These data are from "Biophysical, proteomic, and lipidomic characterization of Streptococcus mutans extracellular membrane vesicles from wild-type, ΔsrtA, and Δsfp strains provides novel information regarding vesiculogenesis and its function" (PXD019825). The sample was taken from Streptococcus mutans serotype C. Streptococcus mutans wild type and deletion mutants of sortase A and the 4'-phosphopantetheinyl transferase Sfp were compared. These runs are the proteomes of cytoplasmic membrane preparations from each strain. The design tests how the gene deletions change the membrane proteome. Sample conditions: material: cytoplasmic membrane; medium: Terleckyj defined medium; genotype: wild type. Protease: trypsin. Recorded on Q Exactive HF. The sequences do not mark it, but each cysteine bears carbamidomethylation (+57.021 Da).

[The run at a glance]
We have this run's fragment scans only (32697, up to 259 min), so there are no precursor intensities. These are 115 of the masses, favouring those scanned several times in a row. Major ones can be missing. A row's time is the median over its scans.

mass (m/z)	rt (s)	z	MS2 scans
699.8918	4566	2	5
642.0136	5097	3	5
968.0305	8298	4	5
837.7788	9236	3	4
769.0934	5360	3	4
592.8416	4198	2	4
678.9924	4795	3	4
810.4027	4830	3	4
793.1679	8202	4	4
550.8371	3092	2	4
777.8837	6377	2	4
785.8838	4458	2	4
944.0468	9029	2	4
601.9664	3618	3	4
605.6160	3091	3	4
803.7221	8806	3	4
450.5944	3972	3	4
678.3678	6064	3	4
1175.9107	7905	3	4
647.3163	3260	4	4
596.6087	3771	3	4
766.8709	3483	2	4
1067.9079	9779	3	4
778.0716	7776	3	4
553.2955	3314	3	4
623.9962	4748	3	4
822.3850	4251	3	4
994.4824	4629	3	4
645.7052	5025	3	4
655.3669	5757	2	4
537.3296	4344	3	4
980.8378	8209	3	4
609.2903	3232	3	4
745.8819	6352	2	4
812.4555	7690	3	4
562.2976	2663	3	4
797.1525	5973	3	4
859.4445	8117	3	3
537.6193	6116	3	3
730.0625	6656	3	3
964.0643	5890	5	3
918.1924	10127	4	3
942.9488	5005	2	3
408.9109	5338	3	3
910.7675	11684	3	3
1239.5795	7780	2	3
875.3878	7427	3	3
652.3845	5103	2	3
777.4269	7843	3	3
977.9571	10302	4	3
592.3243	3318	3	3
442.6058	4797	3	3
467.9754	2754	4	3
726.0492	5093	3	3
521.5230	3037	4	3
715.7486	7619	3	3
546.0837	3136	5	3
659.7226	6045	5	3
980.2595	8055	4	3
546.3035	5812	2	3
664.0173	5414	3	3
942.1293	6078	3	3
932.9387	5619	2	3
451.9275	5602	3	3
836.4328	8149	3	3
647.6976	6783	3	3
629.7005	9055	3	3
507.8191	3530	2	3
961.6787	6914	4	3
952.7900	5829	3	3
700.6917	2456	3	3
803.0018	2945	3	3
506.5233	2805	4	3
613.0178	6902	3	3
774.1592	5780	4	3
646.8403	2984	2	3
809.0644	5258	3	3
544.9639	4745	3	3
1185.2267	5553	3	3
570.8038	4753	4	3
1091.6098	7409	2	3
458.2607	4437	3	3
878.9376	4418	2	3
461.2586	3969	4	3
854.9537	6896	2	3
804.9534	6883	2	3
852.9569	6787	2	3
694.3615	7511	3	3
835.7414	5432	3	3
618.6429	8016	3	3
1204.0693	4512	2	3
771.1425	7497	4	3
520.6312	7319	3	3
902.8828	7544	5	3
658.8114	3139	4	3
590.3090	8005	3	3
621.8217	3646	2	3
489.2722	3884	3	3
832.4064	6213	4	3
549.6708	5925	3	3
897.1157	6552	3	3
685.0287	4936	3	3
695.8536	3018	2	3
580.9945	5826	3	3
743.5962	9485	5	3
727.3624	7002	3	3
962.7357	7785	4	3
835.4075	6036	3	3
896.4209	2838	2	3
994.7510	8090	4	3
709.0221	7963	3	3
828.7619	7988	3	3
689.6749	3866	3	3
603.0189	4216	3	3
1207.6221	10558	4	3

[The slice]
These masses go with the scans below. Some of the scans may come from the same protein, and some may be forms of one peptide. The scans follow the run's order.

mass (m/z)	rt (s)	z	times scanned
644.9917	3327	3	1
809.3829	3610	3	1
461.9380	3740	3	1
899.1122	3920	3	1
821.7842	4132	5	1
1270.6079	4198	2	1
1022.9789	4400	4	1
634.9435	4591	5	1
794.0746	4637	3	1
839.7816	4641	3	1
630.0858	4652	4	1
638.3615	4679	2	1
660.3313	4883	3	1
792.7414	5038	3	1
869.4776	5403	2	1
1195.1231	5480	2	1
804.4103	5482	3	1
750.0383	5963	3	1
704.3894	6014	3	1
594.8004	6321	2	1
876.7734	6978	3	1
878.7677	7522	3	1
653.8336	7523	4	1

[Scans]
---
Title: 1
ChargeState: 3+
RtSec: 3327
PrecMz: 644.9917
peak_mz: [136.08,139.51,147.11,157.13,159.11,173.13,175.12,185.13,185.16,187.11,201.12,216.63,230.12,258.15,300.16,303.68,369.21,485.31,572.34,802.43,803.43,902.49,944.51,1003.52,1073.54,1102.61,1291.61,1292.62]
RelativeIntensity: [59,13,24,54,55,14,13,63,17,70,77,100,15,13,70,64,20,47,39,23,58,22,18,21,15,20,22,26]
Shortlist: {"IADLTQSMEDEKSPLQK": "almost certain"}
Marked peaks: y1 at 147.11, a2 at 157.13, b2 at 185.13, y2-NH3 at 258.15, b3 at 300.16, y4 at 485.31, y5 at 572.34, y8 at 944.51, y9 at 1073.54, y11 at 1291.61, y11 iso1 at 1292.62

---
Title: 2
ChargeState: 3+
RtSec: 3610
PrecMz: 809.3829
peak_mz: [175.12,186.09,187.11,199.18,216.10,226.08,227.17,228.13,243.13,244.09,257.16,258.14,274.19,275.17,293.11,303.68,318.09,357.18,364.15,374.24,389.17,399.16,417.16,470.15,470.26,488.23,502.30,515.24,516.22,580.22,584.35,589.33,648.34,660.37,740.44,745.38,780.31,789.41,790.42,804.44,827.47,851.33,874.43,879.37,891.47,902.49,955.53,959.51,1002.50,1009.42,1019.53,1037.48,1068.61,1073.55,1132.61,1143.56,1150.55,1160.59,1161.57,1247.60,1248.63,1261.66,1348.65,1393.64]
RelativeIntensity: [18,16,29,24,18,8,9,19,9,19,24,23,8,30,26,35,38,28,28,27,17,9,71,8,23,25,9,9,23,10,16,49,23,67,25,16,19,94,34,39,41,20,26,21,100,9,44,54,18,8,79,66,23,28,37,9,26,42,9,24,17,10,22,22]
Shortlist: {"VSDDVYEAAQTSSNGLEASQVQK": "almost certain"}
Marked peaks: b2 at 187.11, y2-H2O at 257.16, y2-NH3 at 258.14, y2 at 275.17, SDD internal at 318.09, YEA internal at 364.15, y3 at 374.24, a4 at 389.17, b4-H2O at 399.16, b4 at 417.16, a5 at 488.23, y4 at 502.30, b5 at 516.22, y5 at 589.33, y6 at 660.37, y7 at 789.41, y17++ at 874.43, b8 at 879.37, y8 at 902.49, y9 at 959.51, y10 at 1073.55, y11-NH3 at 1143.56, y11 at 1160.59, y13 at 1348.65

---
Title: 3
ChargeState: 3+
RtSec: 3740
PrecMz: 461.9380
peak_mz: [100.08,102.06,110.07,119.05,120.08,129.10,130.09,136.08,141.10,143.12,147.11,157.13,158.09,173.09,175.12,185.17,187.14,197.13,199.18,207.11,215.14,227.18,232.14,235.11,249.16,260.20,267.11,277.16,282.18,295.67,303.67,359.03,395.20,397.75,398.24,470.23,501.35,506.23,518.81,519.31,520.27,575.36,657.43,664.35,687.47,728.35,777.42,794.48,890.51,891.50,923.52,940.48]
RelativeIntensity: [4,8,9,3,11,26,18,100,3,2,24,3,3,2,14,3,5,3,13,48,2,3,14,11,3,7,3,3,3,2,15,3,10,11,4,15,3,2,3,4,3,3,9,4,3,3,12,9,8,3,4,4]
Shortlist: {"AYLLEHGVQLIK": "almost certain"}
Marked peaks: immonium E at 102.06, immonium H at 110.07, y1-H2O at 129.10, y1-NH3 at 130.09, immonium Y at 136.08, y1 at 147.11, y3++ at 187.14, LL-CO internal at 199.18, a2 at 207.11, LL internal at 227.18, b2 at 235.11, YL-CO internal at 249.16, y2 at 260.20, EH internal at 267.11, YL internal at 277.16, y7++ at 397.75, GVQL internal at 398.24, y4 at 501.35, y9++ at 518.81, y9++ iso1 at 519.31, y10++ at 575.36, y6 at 657.43, y7 at 794.48, y8 at 923.52

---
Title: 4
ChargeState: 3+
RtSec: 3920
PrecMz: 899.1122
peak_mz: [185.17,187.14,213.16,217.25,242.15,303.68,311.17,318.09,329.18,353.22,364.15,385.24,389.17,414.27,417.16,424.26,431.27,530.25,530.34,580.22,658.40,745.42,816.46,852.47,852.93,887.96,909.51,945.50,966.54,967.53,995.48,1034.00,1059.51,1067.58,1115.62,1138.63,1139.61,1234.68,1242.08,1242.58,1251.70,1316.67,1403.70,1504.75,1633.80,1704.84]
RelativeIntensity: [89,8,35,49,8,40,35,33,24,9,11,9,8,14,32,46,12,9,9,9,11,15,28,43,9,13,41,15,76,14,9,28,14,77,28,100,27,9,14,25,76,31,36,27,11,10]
Shortlist: {"LVSDDVYEAAQTSSNGLEASQVQKR": "almost certain"}
Marked peaks: a2 at 185.17, b2 at 213.16, SDD internal at 318.09, YEA internal at 364.15, VSDD internal at 417.16, y3 at 431.27, b5 at 530.25, y4 at 530.34, y5 at 658.40, y6 at 745.42, y7 at 816.46, y17++ at 887.96, y8 at 945.50, y19++ at 1034.00, y10 at 1115.62, y23++ at 1242.08, y23++ iso1 at 1242.58, y12 at 1316.67, y13 at 1403.70, y14 at 1504.75

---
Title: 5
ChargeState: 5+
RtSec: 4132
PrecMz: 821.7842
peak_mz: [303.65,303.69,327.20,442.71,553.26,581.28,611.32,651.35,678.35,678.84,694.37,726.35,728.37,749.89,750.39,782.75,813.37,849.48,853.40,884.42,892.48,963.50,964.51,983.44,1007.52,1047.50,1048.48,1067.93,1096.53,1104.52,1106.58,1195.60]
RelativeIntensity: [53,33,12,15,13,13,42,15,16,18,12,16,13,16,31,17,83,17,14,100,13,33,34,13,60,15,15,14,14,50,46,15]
Shortlist: {"TGTLTQNEM[Oxidation]TVNHVWTLNHEYEVTGQGYASDGHLER selected as M+1": "about even"}
Marked peaks: y8++ at 442.71, y5 at 611.32, y6 at 726.35, y7 at 813.37, y8 at 884.42, y9 at 1047.50, y10 at 1104.52

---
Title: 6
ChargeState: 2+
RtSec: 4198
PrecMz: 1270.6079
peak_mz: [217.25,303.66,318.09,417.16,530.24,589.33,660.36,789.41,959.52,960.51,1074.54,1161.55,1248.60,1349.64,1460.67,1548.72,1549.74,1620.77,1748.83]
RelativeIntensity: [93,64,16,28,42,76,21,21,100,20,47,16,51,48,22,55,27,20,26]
Relative to scan 2, this peptide measures about 114.07 Da heavier. Shared peaks include that scan's y5, y6, y7 and y9.
Shortlist: {"LVSDDVYEAAQTSSN[Deamidated]GLEASQVQK": "highly likely"}
Marked peaks: SDD internal at 318.09, VSDD internal at 417.16, b5 at 530.24, y5 at 589.33, y6 at 660.36, y7 at 789.41, y9 at 959.52, y10 at 1074.54, y11 at 1161.55, y12 at 1248.60, y13 at 1349.64, y14-NH3 at 1460.67, y15 at 1548.72, y17 at 1748.83

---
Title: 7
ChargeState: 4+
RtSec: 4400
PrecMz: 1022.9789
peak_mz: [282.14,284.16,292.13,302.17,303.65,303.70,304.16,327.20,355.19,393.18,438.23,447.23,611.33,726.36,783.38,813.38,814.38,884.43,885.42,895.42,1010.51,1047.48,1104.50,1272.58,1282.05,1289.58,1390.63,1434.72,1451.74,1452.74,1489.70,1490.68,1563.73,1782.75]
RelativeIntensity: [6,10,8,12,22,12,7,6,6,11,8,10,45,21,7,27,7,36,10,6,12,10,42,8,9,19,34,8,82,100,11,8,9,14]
Shortlist: {"TGTLTQNEMTVNHVWTLNHEYEVTGQGYASDGHLER selected as M+1": "more likely than not"}
Marked peaks: GYA internal at 292.13, y2 at 304.16, b4-H2O at 355.19, y5 at 611.33, y6 at 726.36, y7 at 813.38, y8 at 884.43, y9 at 1047.48, y10 at 1104.50, b12-H2O at 1272.58, y12 at 1289.58, y13 at 1390.63, y14 at 1489.70

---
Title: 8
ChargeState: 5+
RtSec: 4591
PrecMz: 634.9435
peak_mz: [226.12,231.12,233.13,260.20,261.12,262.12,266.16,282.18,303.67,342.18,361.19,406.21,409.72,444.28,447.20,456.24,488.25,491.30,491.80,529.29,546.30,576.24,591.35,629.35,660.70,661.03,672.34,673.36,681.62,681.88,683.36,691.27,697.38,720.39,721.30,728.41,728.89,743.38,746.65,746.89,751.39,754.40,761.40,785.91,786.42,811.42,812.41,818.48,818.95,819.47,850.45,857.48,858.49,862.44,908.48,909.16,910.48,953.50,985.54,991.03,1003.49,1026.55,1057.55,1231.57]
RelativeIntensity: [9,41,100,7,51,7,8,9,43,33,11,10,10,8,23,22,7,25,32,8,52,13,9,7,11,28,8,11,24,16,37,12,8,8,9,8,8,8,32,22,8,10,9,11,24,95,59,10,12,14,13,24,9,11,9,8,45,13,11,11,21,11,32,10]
Shortlist: unknown

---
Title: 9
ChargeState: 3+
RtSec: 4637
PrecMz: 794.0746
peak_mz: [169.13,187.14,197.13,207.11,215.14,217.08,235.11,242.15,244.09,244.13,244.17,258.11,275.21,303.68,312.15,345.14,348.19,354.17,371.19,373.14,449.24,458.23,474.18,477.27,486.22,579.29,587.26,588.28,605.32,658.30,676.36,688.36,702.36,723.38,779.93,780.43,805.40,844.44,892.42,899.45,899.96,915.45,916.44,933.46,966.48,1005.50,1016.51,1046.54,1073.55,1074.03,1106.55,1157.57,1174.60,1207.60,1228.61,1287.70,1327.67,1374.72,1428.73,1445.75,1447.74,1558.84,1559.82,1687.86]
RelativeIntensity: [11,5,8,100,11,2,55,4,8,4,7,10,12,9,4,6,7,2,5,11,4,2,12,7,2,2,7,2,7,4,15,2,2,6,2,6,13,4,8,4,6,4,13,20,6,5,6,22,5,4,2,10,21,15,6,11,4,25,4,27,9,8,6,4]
Shortlist: no reliable match

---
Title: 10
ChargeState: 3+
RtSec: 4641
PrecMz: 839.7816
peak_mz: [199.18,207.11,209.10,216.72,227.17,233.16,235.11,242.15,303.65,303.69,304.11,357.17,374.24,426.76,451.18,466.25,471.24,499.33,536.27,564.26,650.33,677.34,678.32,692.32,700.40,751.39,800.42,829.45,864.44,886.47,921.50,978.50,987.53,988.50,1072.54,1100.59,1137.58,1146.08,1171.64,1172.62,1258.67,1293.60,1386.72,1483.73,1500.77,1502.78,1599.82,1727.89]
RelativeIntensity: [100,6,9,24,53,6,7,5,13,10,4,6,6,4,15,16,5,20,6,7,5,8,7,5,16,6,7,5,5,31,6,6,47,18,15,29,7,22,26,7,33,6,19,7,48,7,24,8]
Shortlist: {"IIFSTDLQVNQSALTGESNPVRK": "almost certain"}
Marked peaks: a2 at 199.18, FS-CO internal at 207.11, b2 at 227.17, FS internal at 235.11, LQ internal at 242.15, STD internal at 304.11, DLQ internal at 357.17, b3 at 374.24, FSTD internal at 451.18, y4 at 499.33, b6 at 677.34, y6 at 700.40, y15++ at 800.42, y7 at 829.45, y16++ at 864.44, y8 at 886.47, y18++ at 978.50, y9 at 987.53, y20++ at 1072.54, y10 at 1100.59, y21-NH3++ at 1137.58, y21++ at 1146.08, y11 at 1171.64, y12 at 1258.67, y13 at 1386.72, y14-NH3 at 1483.73, y14 at 1500.77, y15 at 1599.82, y16 at 1727.89

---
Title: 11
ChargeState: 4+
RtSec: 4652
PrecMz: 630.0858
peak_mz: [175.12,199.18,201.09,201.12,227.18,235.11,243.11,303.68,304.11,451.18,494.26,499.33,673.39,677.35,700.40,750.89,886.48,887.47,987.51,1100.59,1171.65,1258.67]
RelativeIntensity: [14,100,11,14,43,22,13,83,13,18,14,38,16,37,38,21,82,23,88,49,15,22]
Same neutral mass as scan 10, at another charge and at about the same time. Shared peaks include that scan's b6, y4, y6, y8, y9, y10, y11 and y12.
Shortlist: {"IIFSTDLQVNQSALTGESNPVRK": "highly likely"}
Marked peaks: a2 at 199.18, b2 at 227.18, FS internal at 235.11, NQ internal at 243.11, STD internal at 304.11, FSTD internal at 451.18, y9++ at 494.26, y4 at 499.33, b6 at 677.35, y6 at 700.40, y14++ at 750.89, y8 at 886.48, y9 at 987.51, y10 at 1100.59, y11 at 1171.65, y12 at 1258.67

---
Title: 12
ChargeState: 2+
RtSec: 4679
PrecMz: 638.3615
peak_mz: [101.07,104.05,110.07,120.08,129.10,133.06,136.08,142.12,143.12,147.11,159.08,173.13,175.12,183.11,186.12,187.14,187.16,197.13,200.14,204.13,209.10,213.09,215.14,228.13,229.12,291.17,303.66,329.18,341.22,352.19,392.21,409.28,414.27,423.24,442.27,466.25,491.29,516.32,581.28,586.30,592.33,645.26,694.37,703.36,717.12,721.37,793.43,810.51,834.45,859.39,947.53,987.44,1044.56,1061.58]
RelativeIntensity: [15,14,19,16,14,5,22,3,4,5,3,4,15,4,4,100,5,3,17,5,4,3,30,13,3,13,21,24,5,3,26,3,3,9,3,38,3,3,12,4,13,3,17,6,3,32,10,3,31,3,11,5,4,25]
Shortlist: {"TLNLLETVTSGK": "almost certain"}
Marked peaks: y1-H2O at 129.10, y1 at 147.11, y2-H2O at 186.12, a2 at 187.14, b2-H2O at 197.13, LN-CO internal at 200.14, y2 at 204.13, b2 at 215.14, LN internal at 228.13, y3 at 291.17, b3 at 329.18, LNL internal at 341.22, y4 at 392.21, b4 at 442.27, y5 at 491.29, y6 at 592.33, y7-H2O at 703.36, y7 at 721.37, y8 at 834.45, y9 at 947.53, y10-NH3 at 1044.56, y10 at 1061.58

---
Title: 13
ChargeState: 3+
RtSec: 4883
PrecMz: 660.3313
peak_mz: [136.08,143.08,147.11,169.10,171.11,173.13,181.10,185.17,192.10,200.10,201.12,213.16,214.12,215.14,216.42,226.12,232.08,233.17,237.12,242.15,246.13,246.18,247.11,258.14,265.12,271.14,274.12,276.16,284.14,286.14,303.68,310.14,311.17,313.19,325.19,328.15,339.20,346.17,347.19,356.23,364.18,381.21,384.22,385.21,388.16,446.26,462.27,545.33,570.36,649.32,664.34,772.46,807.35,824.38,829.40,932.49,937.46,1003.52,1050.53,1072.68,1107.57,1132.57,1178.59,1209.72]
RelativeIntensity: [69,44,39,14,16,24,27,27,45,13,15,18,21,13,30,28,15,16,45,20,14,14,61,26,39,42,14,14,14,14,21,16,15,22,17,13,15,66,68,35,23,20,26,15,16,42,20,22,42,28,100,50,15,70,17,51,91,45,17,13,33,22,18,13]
Shortlist: {"YTVLGDPTEACLNVVAEK": "almost certain"}
Marked peaks: immonium Y at 136.08, y1 at 147.11, a2 at 237.12, b2-H2O at 247.11, y2-H2O at 258.14, b2 at 265.12, y2 at 276.16, LGD internal at 286.14, PTE-H2O internal at 310.14, NVV internal at 313.19, PTE internal at 328.15, b3-H2O at 346.17, y3 at 347.19, b3 at 364.18, VLGD internal at 385.21, CLN internal at 388.16, y4 at 446.26, y5 at 545.33, b6 at 649.32, y7 at 772.46, b8-H2O at 829.40, y8 at 932.49, y9 at 1003.52, y10 at 1132.57
Likely also present: AAAGIICPWFSK, 2+, precursor 660.84. Ions: b2 at 143.08, b3 at 214.12, b4 at 271.14, y3 at 381.21, b5 at 384.22, y5 at 664.34, y6 at 824.38, y7 at 937.46, y9 at 1107.57

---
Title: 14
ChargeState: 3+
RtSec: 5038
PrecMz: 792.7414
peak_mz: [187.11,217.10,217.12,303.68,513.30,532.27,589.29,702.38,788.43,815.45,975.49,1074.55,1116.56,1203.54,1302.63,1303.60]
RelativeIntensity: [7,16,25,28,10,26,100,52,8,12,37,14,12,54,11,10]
Shortlist: {"KGIDVQFNEGDVVCIIGPSGSGK": "highly likely"}
Marked peaks: y2-NH3 at 187.11, b5 at 513.30, y6 at 532.27, y7 at 589.29, y8 at 702.38, b7 at 788.43, y9 at 815.45, y10 at 975.49, y11 at 1074.55, b11 at 1203.54, b12 at 1302.63

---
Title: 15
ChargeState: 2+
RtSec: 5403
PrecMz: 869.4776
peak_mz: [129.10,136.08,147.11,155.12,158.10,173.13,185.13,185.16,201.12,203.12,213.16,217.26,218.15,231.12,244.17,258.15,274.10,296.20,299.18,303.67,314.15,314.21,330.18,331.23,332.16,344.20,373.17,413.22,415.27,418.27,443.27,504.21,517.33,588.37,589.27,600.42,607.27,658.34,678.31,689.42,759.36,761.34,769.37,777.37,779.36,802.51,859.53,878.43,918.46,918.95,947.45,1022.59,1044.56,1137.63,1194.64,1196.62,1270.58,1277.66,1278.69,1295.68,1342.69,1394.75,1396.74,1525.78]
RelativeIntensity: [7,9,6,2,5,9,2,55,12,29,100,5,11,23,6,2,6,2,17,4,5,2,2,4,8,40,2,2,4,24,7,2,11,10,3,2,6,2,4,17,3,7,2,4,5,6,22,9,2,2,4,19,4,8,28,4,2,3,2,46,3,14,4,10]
Shortlist: {"IVMVTGDYGLTAVSIAK": "almost certain"}
Marked peaks: y1-H2O at 129.10, immonium Y at 136.08, y1 at 147.11, IA internal at 185.13, a2 at 185.16, y2-NH3 at 201.12, VM-CO internal at 203.12, b2 at 213.16, y2 at 218.15, VM internal at 231.12, VTG internal at 258.15, TGD internal at 274.10, MVT-H2O internal at 314.15, y3-NH3 at 314.21, VMV internal at 330.18, y3 at 331.23, MVT internal at 332.16, b3 at 344.20, VTGD internal at 373.17, a4 at 415.27, y4 at 418.27, b4 at 443.27, y5 at 517.33, y6 at 588.37, y7 at 689.42, y8 at 802.51, y9 at 859.53, y10 at 1022.59, y11 at 1137.63, y12 at 1194.64, y13-H2O at 1277.66, y13 at 1295.68, y14 at 1394.75, y15 at 1525.78

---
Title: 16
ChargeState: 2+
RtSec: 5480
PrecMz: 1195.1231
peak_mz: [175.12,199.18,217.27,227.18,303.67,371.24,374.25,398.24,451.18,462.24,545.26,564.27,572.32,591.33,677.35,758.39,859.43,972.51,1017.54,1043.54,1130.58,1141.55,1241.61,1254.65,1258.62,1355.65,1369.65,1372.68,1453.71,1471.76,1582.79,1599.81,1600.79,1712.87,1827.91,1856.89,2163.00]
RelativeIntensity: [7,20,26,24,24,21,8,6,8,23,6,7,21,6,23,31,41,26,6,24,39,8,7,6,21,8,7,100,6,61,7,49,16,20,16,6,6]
Against scan 11, the neutral mass is about 128.08 Da lighter. The peaks in common include that scan's b2 and b6. Shifted by that mass: that scan's y4 to 371.24 (y3 here), y6 to 572.32 (y5 here), y8 to 758.39 (y7 here), y9 to 859.43 (y8 here), y10 to 972.51 (y9 here).
Shortlist: {"IIFSTDLQVNQSALTGESNPVR": "almost certain"}
Marked peaks: y1 at 175.12, a2 at 199.18, b2 at 227.18, y3 at 371.24, b3 at 374.25, FSTD internal at 451.18, y5 at 572.32, b6 at 677.35, y7 at 758.39, y8 at 859.43, y9 at 972.51, y10 at 1043.54, y11 at 1130.58, y12-NH3 at 1241.61, y12 at 1258.62, y13-NH3 at 1355.65, y13 at 1372.68, y14 at 1471.76, y15-NH3 at 1582.79, y15 at 1599.81, y16 at 1712.87, y17 at 1827.91

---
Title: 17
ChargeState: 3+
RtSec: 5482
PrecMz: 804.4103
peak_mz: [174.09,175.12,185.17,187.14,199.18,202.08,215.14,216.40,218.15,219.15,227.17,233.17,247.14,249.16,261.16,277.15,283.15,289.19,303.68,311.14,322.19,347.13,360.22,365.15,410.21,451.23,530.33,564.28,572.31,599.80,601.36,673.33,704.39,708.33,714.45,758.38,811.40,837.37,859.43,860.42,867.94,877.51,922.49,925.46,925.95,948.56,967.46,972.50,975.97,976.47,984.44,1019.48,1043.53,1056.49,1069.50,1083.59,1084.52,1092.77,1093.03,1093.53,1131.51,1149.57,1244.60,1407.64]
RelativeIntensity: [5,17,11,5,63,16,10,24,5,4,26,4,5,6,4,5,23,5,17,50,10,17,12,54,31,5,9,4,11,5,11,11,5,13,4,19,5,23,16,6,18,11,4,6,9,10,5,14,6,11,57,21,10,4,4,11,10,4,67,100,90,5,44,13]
Shortlist: none found

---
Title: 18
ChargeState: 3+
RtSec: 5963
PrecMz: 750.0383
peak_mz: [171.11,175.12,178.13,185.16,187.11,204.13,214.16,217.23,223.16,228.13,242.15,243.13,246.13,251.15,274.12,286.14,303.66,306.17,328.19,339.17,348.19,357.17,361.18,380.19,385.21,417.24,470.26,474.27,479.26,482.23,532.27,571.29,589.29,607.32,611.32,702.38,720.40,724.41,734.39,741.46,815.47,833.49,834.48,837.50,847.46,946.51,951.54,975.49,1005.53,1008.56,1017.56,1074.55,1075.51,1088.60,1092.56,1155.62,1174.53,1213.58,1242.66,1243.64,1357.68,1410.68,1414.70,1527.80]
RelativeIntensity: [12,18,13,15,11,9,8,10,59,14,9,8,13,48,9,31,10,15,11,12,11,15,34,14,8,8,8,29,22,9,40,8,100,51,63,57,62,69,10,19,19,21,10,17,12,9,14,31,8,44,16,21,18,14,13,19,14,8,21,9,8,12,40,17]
Against scan 14, the neutral mass is about 128.11 Da lighter. Recurring here: that scan's y6, y7, y8, y9, y10 and y11. Shifted by that mass: that scan's b12 to 1174.53 (b11 here).
Shortlist: {"GIDVQFNEGDVVCIIGPSGSGK": "almost certain"}
Marked peaks: b2 at 171.11, y2-NH3 at 187.11, y2 at 204.13, b3 at 286.14, IDV internal at 328.19, y4 at 348.19, b4 at 385.21, y6 at 532.27, y7-H2O at 571.29, y7 at 589.29, y8 at 702.38, y9 at 815.47, y10 at 975.49, y11 at 1074.55, y12-H2O at 1155.62, b11 at 1174.53
Likely also present: HIEVQILGDSFGNIIHLGER, 3+, precursor 749.73. Ions: y1 at 175.12, b2 at 251.15, y3 at 361.18, b3 at 380.19, y4 at 474.27, b4 at 479.26, b5 at 607.32, y5 at 611.32, b6 at 720.40, y6 at 724.41, b7 at 833.49, y7 at 837.50, y8 at 951.54, b9 at 1005.53, y9 at 1008.56, b10 at 1092.56, y11 at 1242.66, y12 at 1357.68, y13 at 1414.70, y14 at 1527.80

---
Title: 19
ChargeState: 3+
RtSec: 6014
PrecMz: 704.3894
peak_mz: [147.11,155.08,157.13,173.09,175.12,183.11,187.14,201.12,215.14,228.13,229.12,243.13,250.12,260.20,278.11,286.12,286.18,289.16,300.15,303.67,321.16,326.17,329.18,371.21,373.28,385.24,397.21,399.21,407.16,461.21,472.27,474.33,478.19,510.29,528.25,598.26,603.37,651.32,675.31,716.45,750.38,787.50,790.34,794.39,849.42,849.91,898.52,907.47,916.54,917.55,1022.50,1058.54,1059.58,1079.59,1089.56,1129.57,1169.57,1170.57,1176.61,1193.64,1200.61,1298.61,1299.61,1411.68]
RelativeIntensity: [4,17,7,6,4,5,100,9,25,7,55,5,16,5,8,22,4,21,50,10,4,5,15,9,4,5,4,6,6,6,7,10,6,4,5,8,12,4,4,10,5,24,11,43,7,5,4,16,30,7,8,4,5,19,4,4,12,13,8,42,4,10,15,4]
Shortlist: unidentified
Some peaks fit a peptide that may have been co-isolated: TINYEAIETLLK, 2+, precursor 704.39. Ions: y1 at 147.11, b2 at 215.14, y2 at 260.20, b3 at 329.18, y3 at 373.28, y4 at 474.33, y5 at 603.37, y6 at 716.45, y7 at 787.50, y8 at 916.54, y9 at 1079.59, y10 at 1193.64

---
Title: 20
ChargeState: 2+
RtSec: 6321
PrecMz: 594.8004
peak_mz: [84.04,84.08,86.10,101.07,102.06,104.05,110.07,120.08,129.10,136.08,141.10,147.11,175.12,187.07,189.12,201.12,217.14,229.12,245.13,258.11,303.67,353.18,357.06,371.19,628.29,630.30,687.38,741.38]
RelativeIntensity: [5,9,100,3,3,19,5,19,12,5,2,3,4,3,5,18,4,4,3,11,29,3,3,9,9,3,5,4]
Shortlist: {"ADALQELQMIG": "almost certain"}
Marked peaks: immonium E-H2O at 84.04, immonium L/I at 86.10, immonium Q at 101.07, immonium E at 102.06, immonium M at 104.05, b2 at 187.07, y2 at 189.12, MI-CO internal at 217.14, MI internal at 245.13, b3 at 258.11, b4-H2O at 353.18, b4 at 371.19, b6 at 628.29, b7 at 741.38

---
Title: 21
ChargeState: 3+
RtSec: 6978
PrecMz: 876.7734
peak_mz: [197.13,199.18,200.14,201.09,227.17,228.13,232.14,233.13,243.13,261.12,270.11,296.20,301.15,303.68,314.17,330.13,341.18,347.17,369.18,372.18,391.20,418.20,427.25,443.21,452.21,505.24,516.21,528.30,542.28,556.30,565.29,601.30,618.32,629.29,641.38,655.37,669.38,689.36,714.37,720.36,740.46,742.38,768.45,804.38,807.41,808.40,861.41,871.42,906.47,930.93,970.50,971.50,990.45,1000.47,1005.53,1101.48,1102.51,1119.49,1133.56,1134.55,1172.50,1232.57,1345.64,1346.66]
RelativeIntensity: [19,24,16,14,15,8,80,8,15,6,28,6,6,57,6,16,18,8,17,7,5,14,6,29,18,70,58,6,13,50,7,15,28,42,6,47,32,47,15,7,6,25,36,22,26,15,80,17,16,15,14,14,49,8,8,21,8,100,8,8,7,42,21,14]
Shortlist: {"ILAEELVPGDVM[Oxidation]LIEEGDAISADGR": "almost certain"}
Marked peaks: VP internal at 197.13, a2 at 199.18, AE internal at 201.09, b2 at 227.17, y2 at 232.14, EL internal at 243.13, PGD internal at 270.11, y6-NH3++ at 301.15, LAE internal at 314.17, AEE internal at 330.13, y3 at 347.17, VPGD internal at 369.18, EEL internal at 372.18, y4 at 418.20, b4 at 427.25, LAEE internal at 443.21, y5 at 505.24, PGDVM[Oxidation] internal at 516.21, a5 at 528.30, b5 at 556.30, y6-NH3 at 601.30, y6 at 618.32, PGDVM[Oxidation]L internal at 629.29, b6 at 669.38, y7 at 689.36, b7 at 768.45, y8 at 804.38, y9 at 861.41, y18++ at 930.93, y10 at 990.45, y11-H2O at 1101.48, y11 at 1119.49, y12 at 1232.57, y13 at 1345.64

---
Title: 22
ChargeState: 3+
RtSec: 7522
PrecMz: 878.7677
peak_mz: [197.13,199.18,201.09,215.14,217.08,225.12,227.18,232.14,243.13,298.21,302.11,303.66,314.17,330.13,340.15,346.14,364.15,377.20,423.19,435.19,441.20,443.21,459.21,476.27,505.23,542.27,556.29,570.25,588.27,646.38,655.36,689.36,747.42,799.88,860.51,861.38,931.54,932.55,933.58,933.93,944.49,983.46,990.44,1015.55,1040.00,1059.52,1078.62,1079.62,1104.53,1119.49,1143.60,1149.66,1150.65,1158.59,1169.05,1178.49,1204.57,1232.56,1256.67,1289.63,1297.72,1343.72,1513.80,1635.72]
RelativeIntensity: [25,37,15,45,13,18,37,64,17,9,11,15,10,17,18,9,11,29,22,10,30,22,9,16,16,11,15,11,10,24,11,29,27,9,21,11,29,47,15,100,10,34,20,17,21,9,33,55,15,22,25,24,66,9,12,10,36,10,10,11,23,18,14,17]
Compared with scan 21, this peptide measures about 5.98 Da heavier. Shared peaks include scan 21's b2, b5, y2, y5, y7, y10, y11 and y12. Moved by the same mass, divided by the ion's charge: that scan's y18++ to 933.93.
Shortlist: {"ILAEELVPGDVMLIEEGDAISADGR, carrying a sodium ion in place of a proton (+21.982 Da) at an undetermined site": "highly likely"}
Marked peaks: a2 at 199.18, b2 at 227.18, y2 at 232.14, b3 at 298.21, LAE internal at 314.17, AEE internal at 330.13, LAEE internal at 443.21, y5 at 505.23, b5 at 556.29, y7 at 689.36, y18++ at 933.93, y19++ at 983.46, y10 at 990.44, y20++ at 1040.00, b10 at 1059.52, y21++ at 1104.53, y11 at 1119.49, b11 at 1158.59, y22++ at 1169.05, y23++ at 1204.57, y12 at 1232.56, b12 at 1289.63

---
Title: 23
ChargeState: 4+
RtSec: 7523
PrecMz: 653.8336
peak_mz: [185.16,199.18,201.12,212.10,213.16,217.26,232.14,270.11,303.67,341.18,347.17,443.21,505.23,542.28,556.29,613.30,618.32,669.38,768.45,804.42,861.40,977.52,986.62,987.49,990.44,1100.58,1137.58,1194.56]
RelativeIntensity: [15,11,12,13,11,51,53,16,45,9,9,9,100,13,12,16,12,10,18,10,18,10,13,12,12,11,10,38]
Relative to scan 21, this peptide measures about 15.99 Da lighter. Recurring here: scan 21's b6, b7, y2, y3, y5, y6, y9 and y10.
Shortlist: {"ILAEELVPGDVMLIEEGDAISADGR": "highly likely"}
Marked peaks: LV-CO internal at 185.16, a2 at 199.18, IS internal at 201.12, LV internal at 213.16, y2 at 232.14, PGD internal at 270.11, y3 at 347.17, LAEE internal at 443.21, y5 at 505.23, b5 at 556.29, PGDVML internal at 613.30, y6 at 618.32, b6 at 669.38, b7 at 768.45, y9 at 861.40, y10 at 990.44

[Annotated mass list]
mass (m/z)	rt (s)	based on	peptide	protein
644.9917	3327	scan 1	IADLTQSMEDEKSPLQK	Cation-transporting P-type ATPase (A0AAX1K2Q8)
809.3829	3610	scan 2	VSDDVYEAAQTSSNGLEASQVQK	Cation-transporting P-type ATPase (A0AAX1K2Q8)
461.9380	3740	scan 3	AYLLEHGVQLIK	mecA
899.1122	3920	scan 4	LVSDDVYEAAQTSSNGLEASQVQKR	Cation-transporting P-type ATPase (A0AAX1K2Q8)
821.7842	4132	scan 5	TGTLTQNEM[Oxidation]TVNHVWTLNHEYEVTGQGYASDGHLER selected as M+1 (uncertain)	Cation-transporting P-type ATPase (A0AAX1K2Q8), if the peptide is right
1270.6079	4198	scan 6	LVSDDVYEAAQTSSN[Deamidated]GLEASQVQK	Cation-transporting P-type ATPase (A0AAX1K2Q8)
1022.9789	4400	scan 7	TGTLTQNEMTVNHVWTLNHEYEVTGQGYASDGHLER selected as M+1 (uncertain)	Cation-transporting P-type ATPase (A0AAX1K2Q8), if the peptide is right
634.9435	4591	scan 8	unknown	-
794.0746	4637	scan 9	unknown	-
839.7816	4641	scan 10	IIFSTDLQVNQSALTGESNPVRK	Cation-transporting P-type ATPase (A0AAX1K2Q8)
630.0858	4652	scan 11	IIFSTDLQVNQSALTGESNPVRK	Cation-transporting P-type ATPase (A0AAX1K2Q8)
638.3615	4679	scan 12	TLNLLETVTSGK	Amino acid ABC transporter ATP-binding protein (A0AAX1K593)
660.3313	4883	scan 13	YTVLGDPTEACLNVVAEK	Cation-transporting P-type ATPase (A0AAX1K2Q8)
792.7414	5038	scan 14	KGIDVQFNEGDVVCIIGPSGSGK	Amino acid ABC transporter ATP-binding protein (A0AAX1K593)
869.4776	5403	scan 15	IVMVTGDYGLTAVSIAK	Cation-transporting P-type ATPase (A0AAX1K2Q8)
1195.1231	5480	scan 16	IIFSTDLQVNQSALTGESNPVR	Cation-transporting P-type ATPase (A0AAX1K2Q8)
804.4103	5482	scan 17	unknown	-
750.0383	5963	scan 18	GIDVQFNEGDVVCIIGPSGSGK	Amino acid ABC transporter ATP-binding protein (A0AAX1K593)
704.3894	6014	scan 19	unknown	-
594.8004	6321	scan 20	ADALQELQMIG	mecA
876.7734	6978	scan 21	ILAEELVPGDVM[Oxidation]LIEEGDAISADGR	Cation-transporting P-type ATPase (A0AAX1K2Q8)
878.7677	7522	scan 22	ILAEELVPGDVMLIEEGDAISADGR with a sodium ion in place of a proton (+21.982 Da); the site is not settled	Cation-transporting P-type ATPase (A0AAX1K2Q8)
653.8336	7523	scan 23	ILAEELVPGDVMLIEEGDAISADGR	Cation-transporting P-type ATPase (A0AAX1K2Q8)

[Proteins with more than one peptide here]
- Scans 1, 2, 4, 6, 10, 11, 13, 15, 16, 21, 22 and 23: 9 peptides of Cation-transporting P-type ATPase (IGS65_000915, A0AAX1K2Q8). These scans cover residues 15-39, 135-182, 228-244, 410-427 and 578-594 of its 930 residues. Scans 5 and 7 may belong here too.
- Scans 3 and 20: 2 peptides of Adapter protein MecA (mecA, A0AAX1K0W7). These scans cover residues 218-240 of its 240 residues.
- Scans 12, 14 and 18: 3 peptides of Amino acid ABC transporter ATP-binding protein (IGS65_004090, A0AAX1K593). These scans cover residues 22-44 and 50-61 of its 246 residues.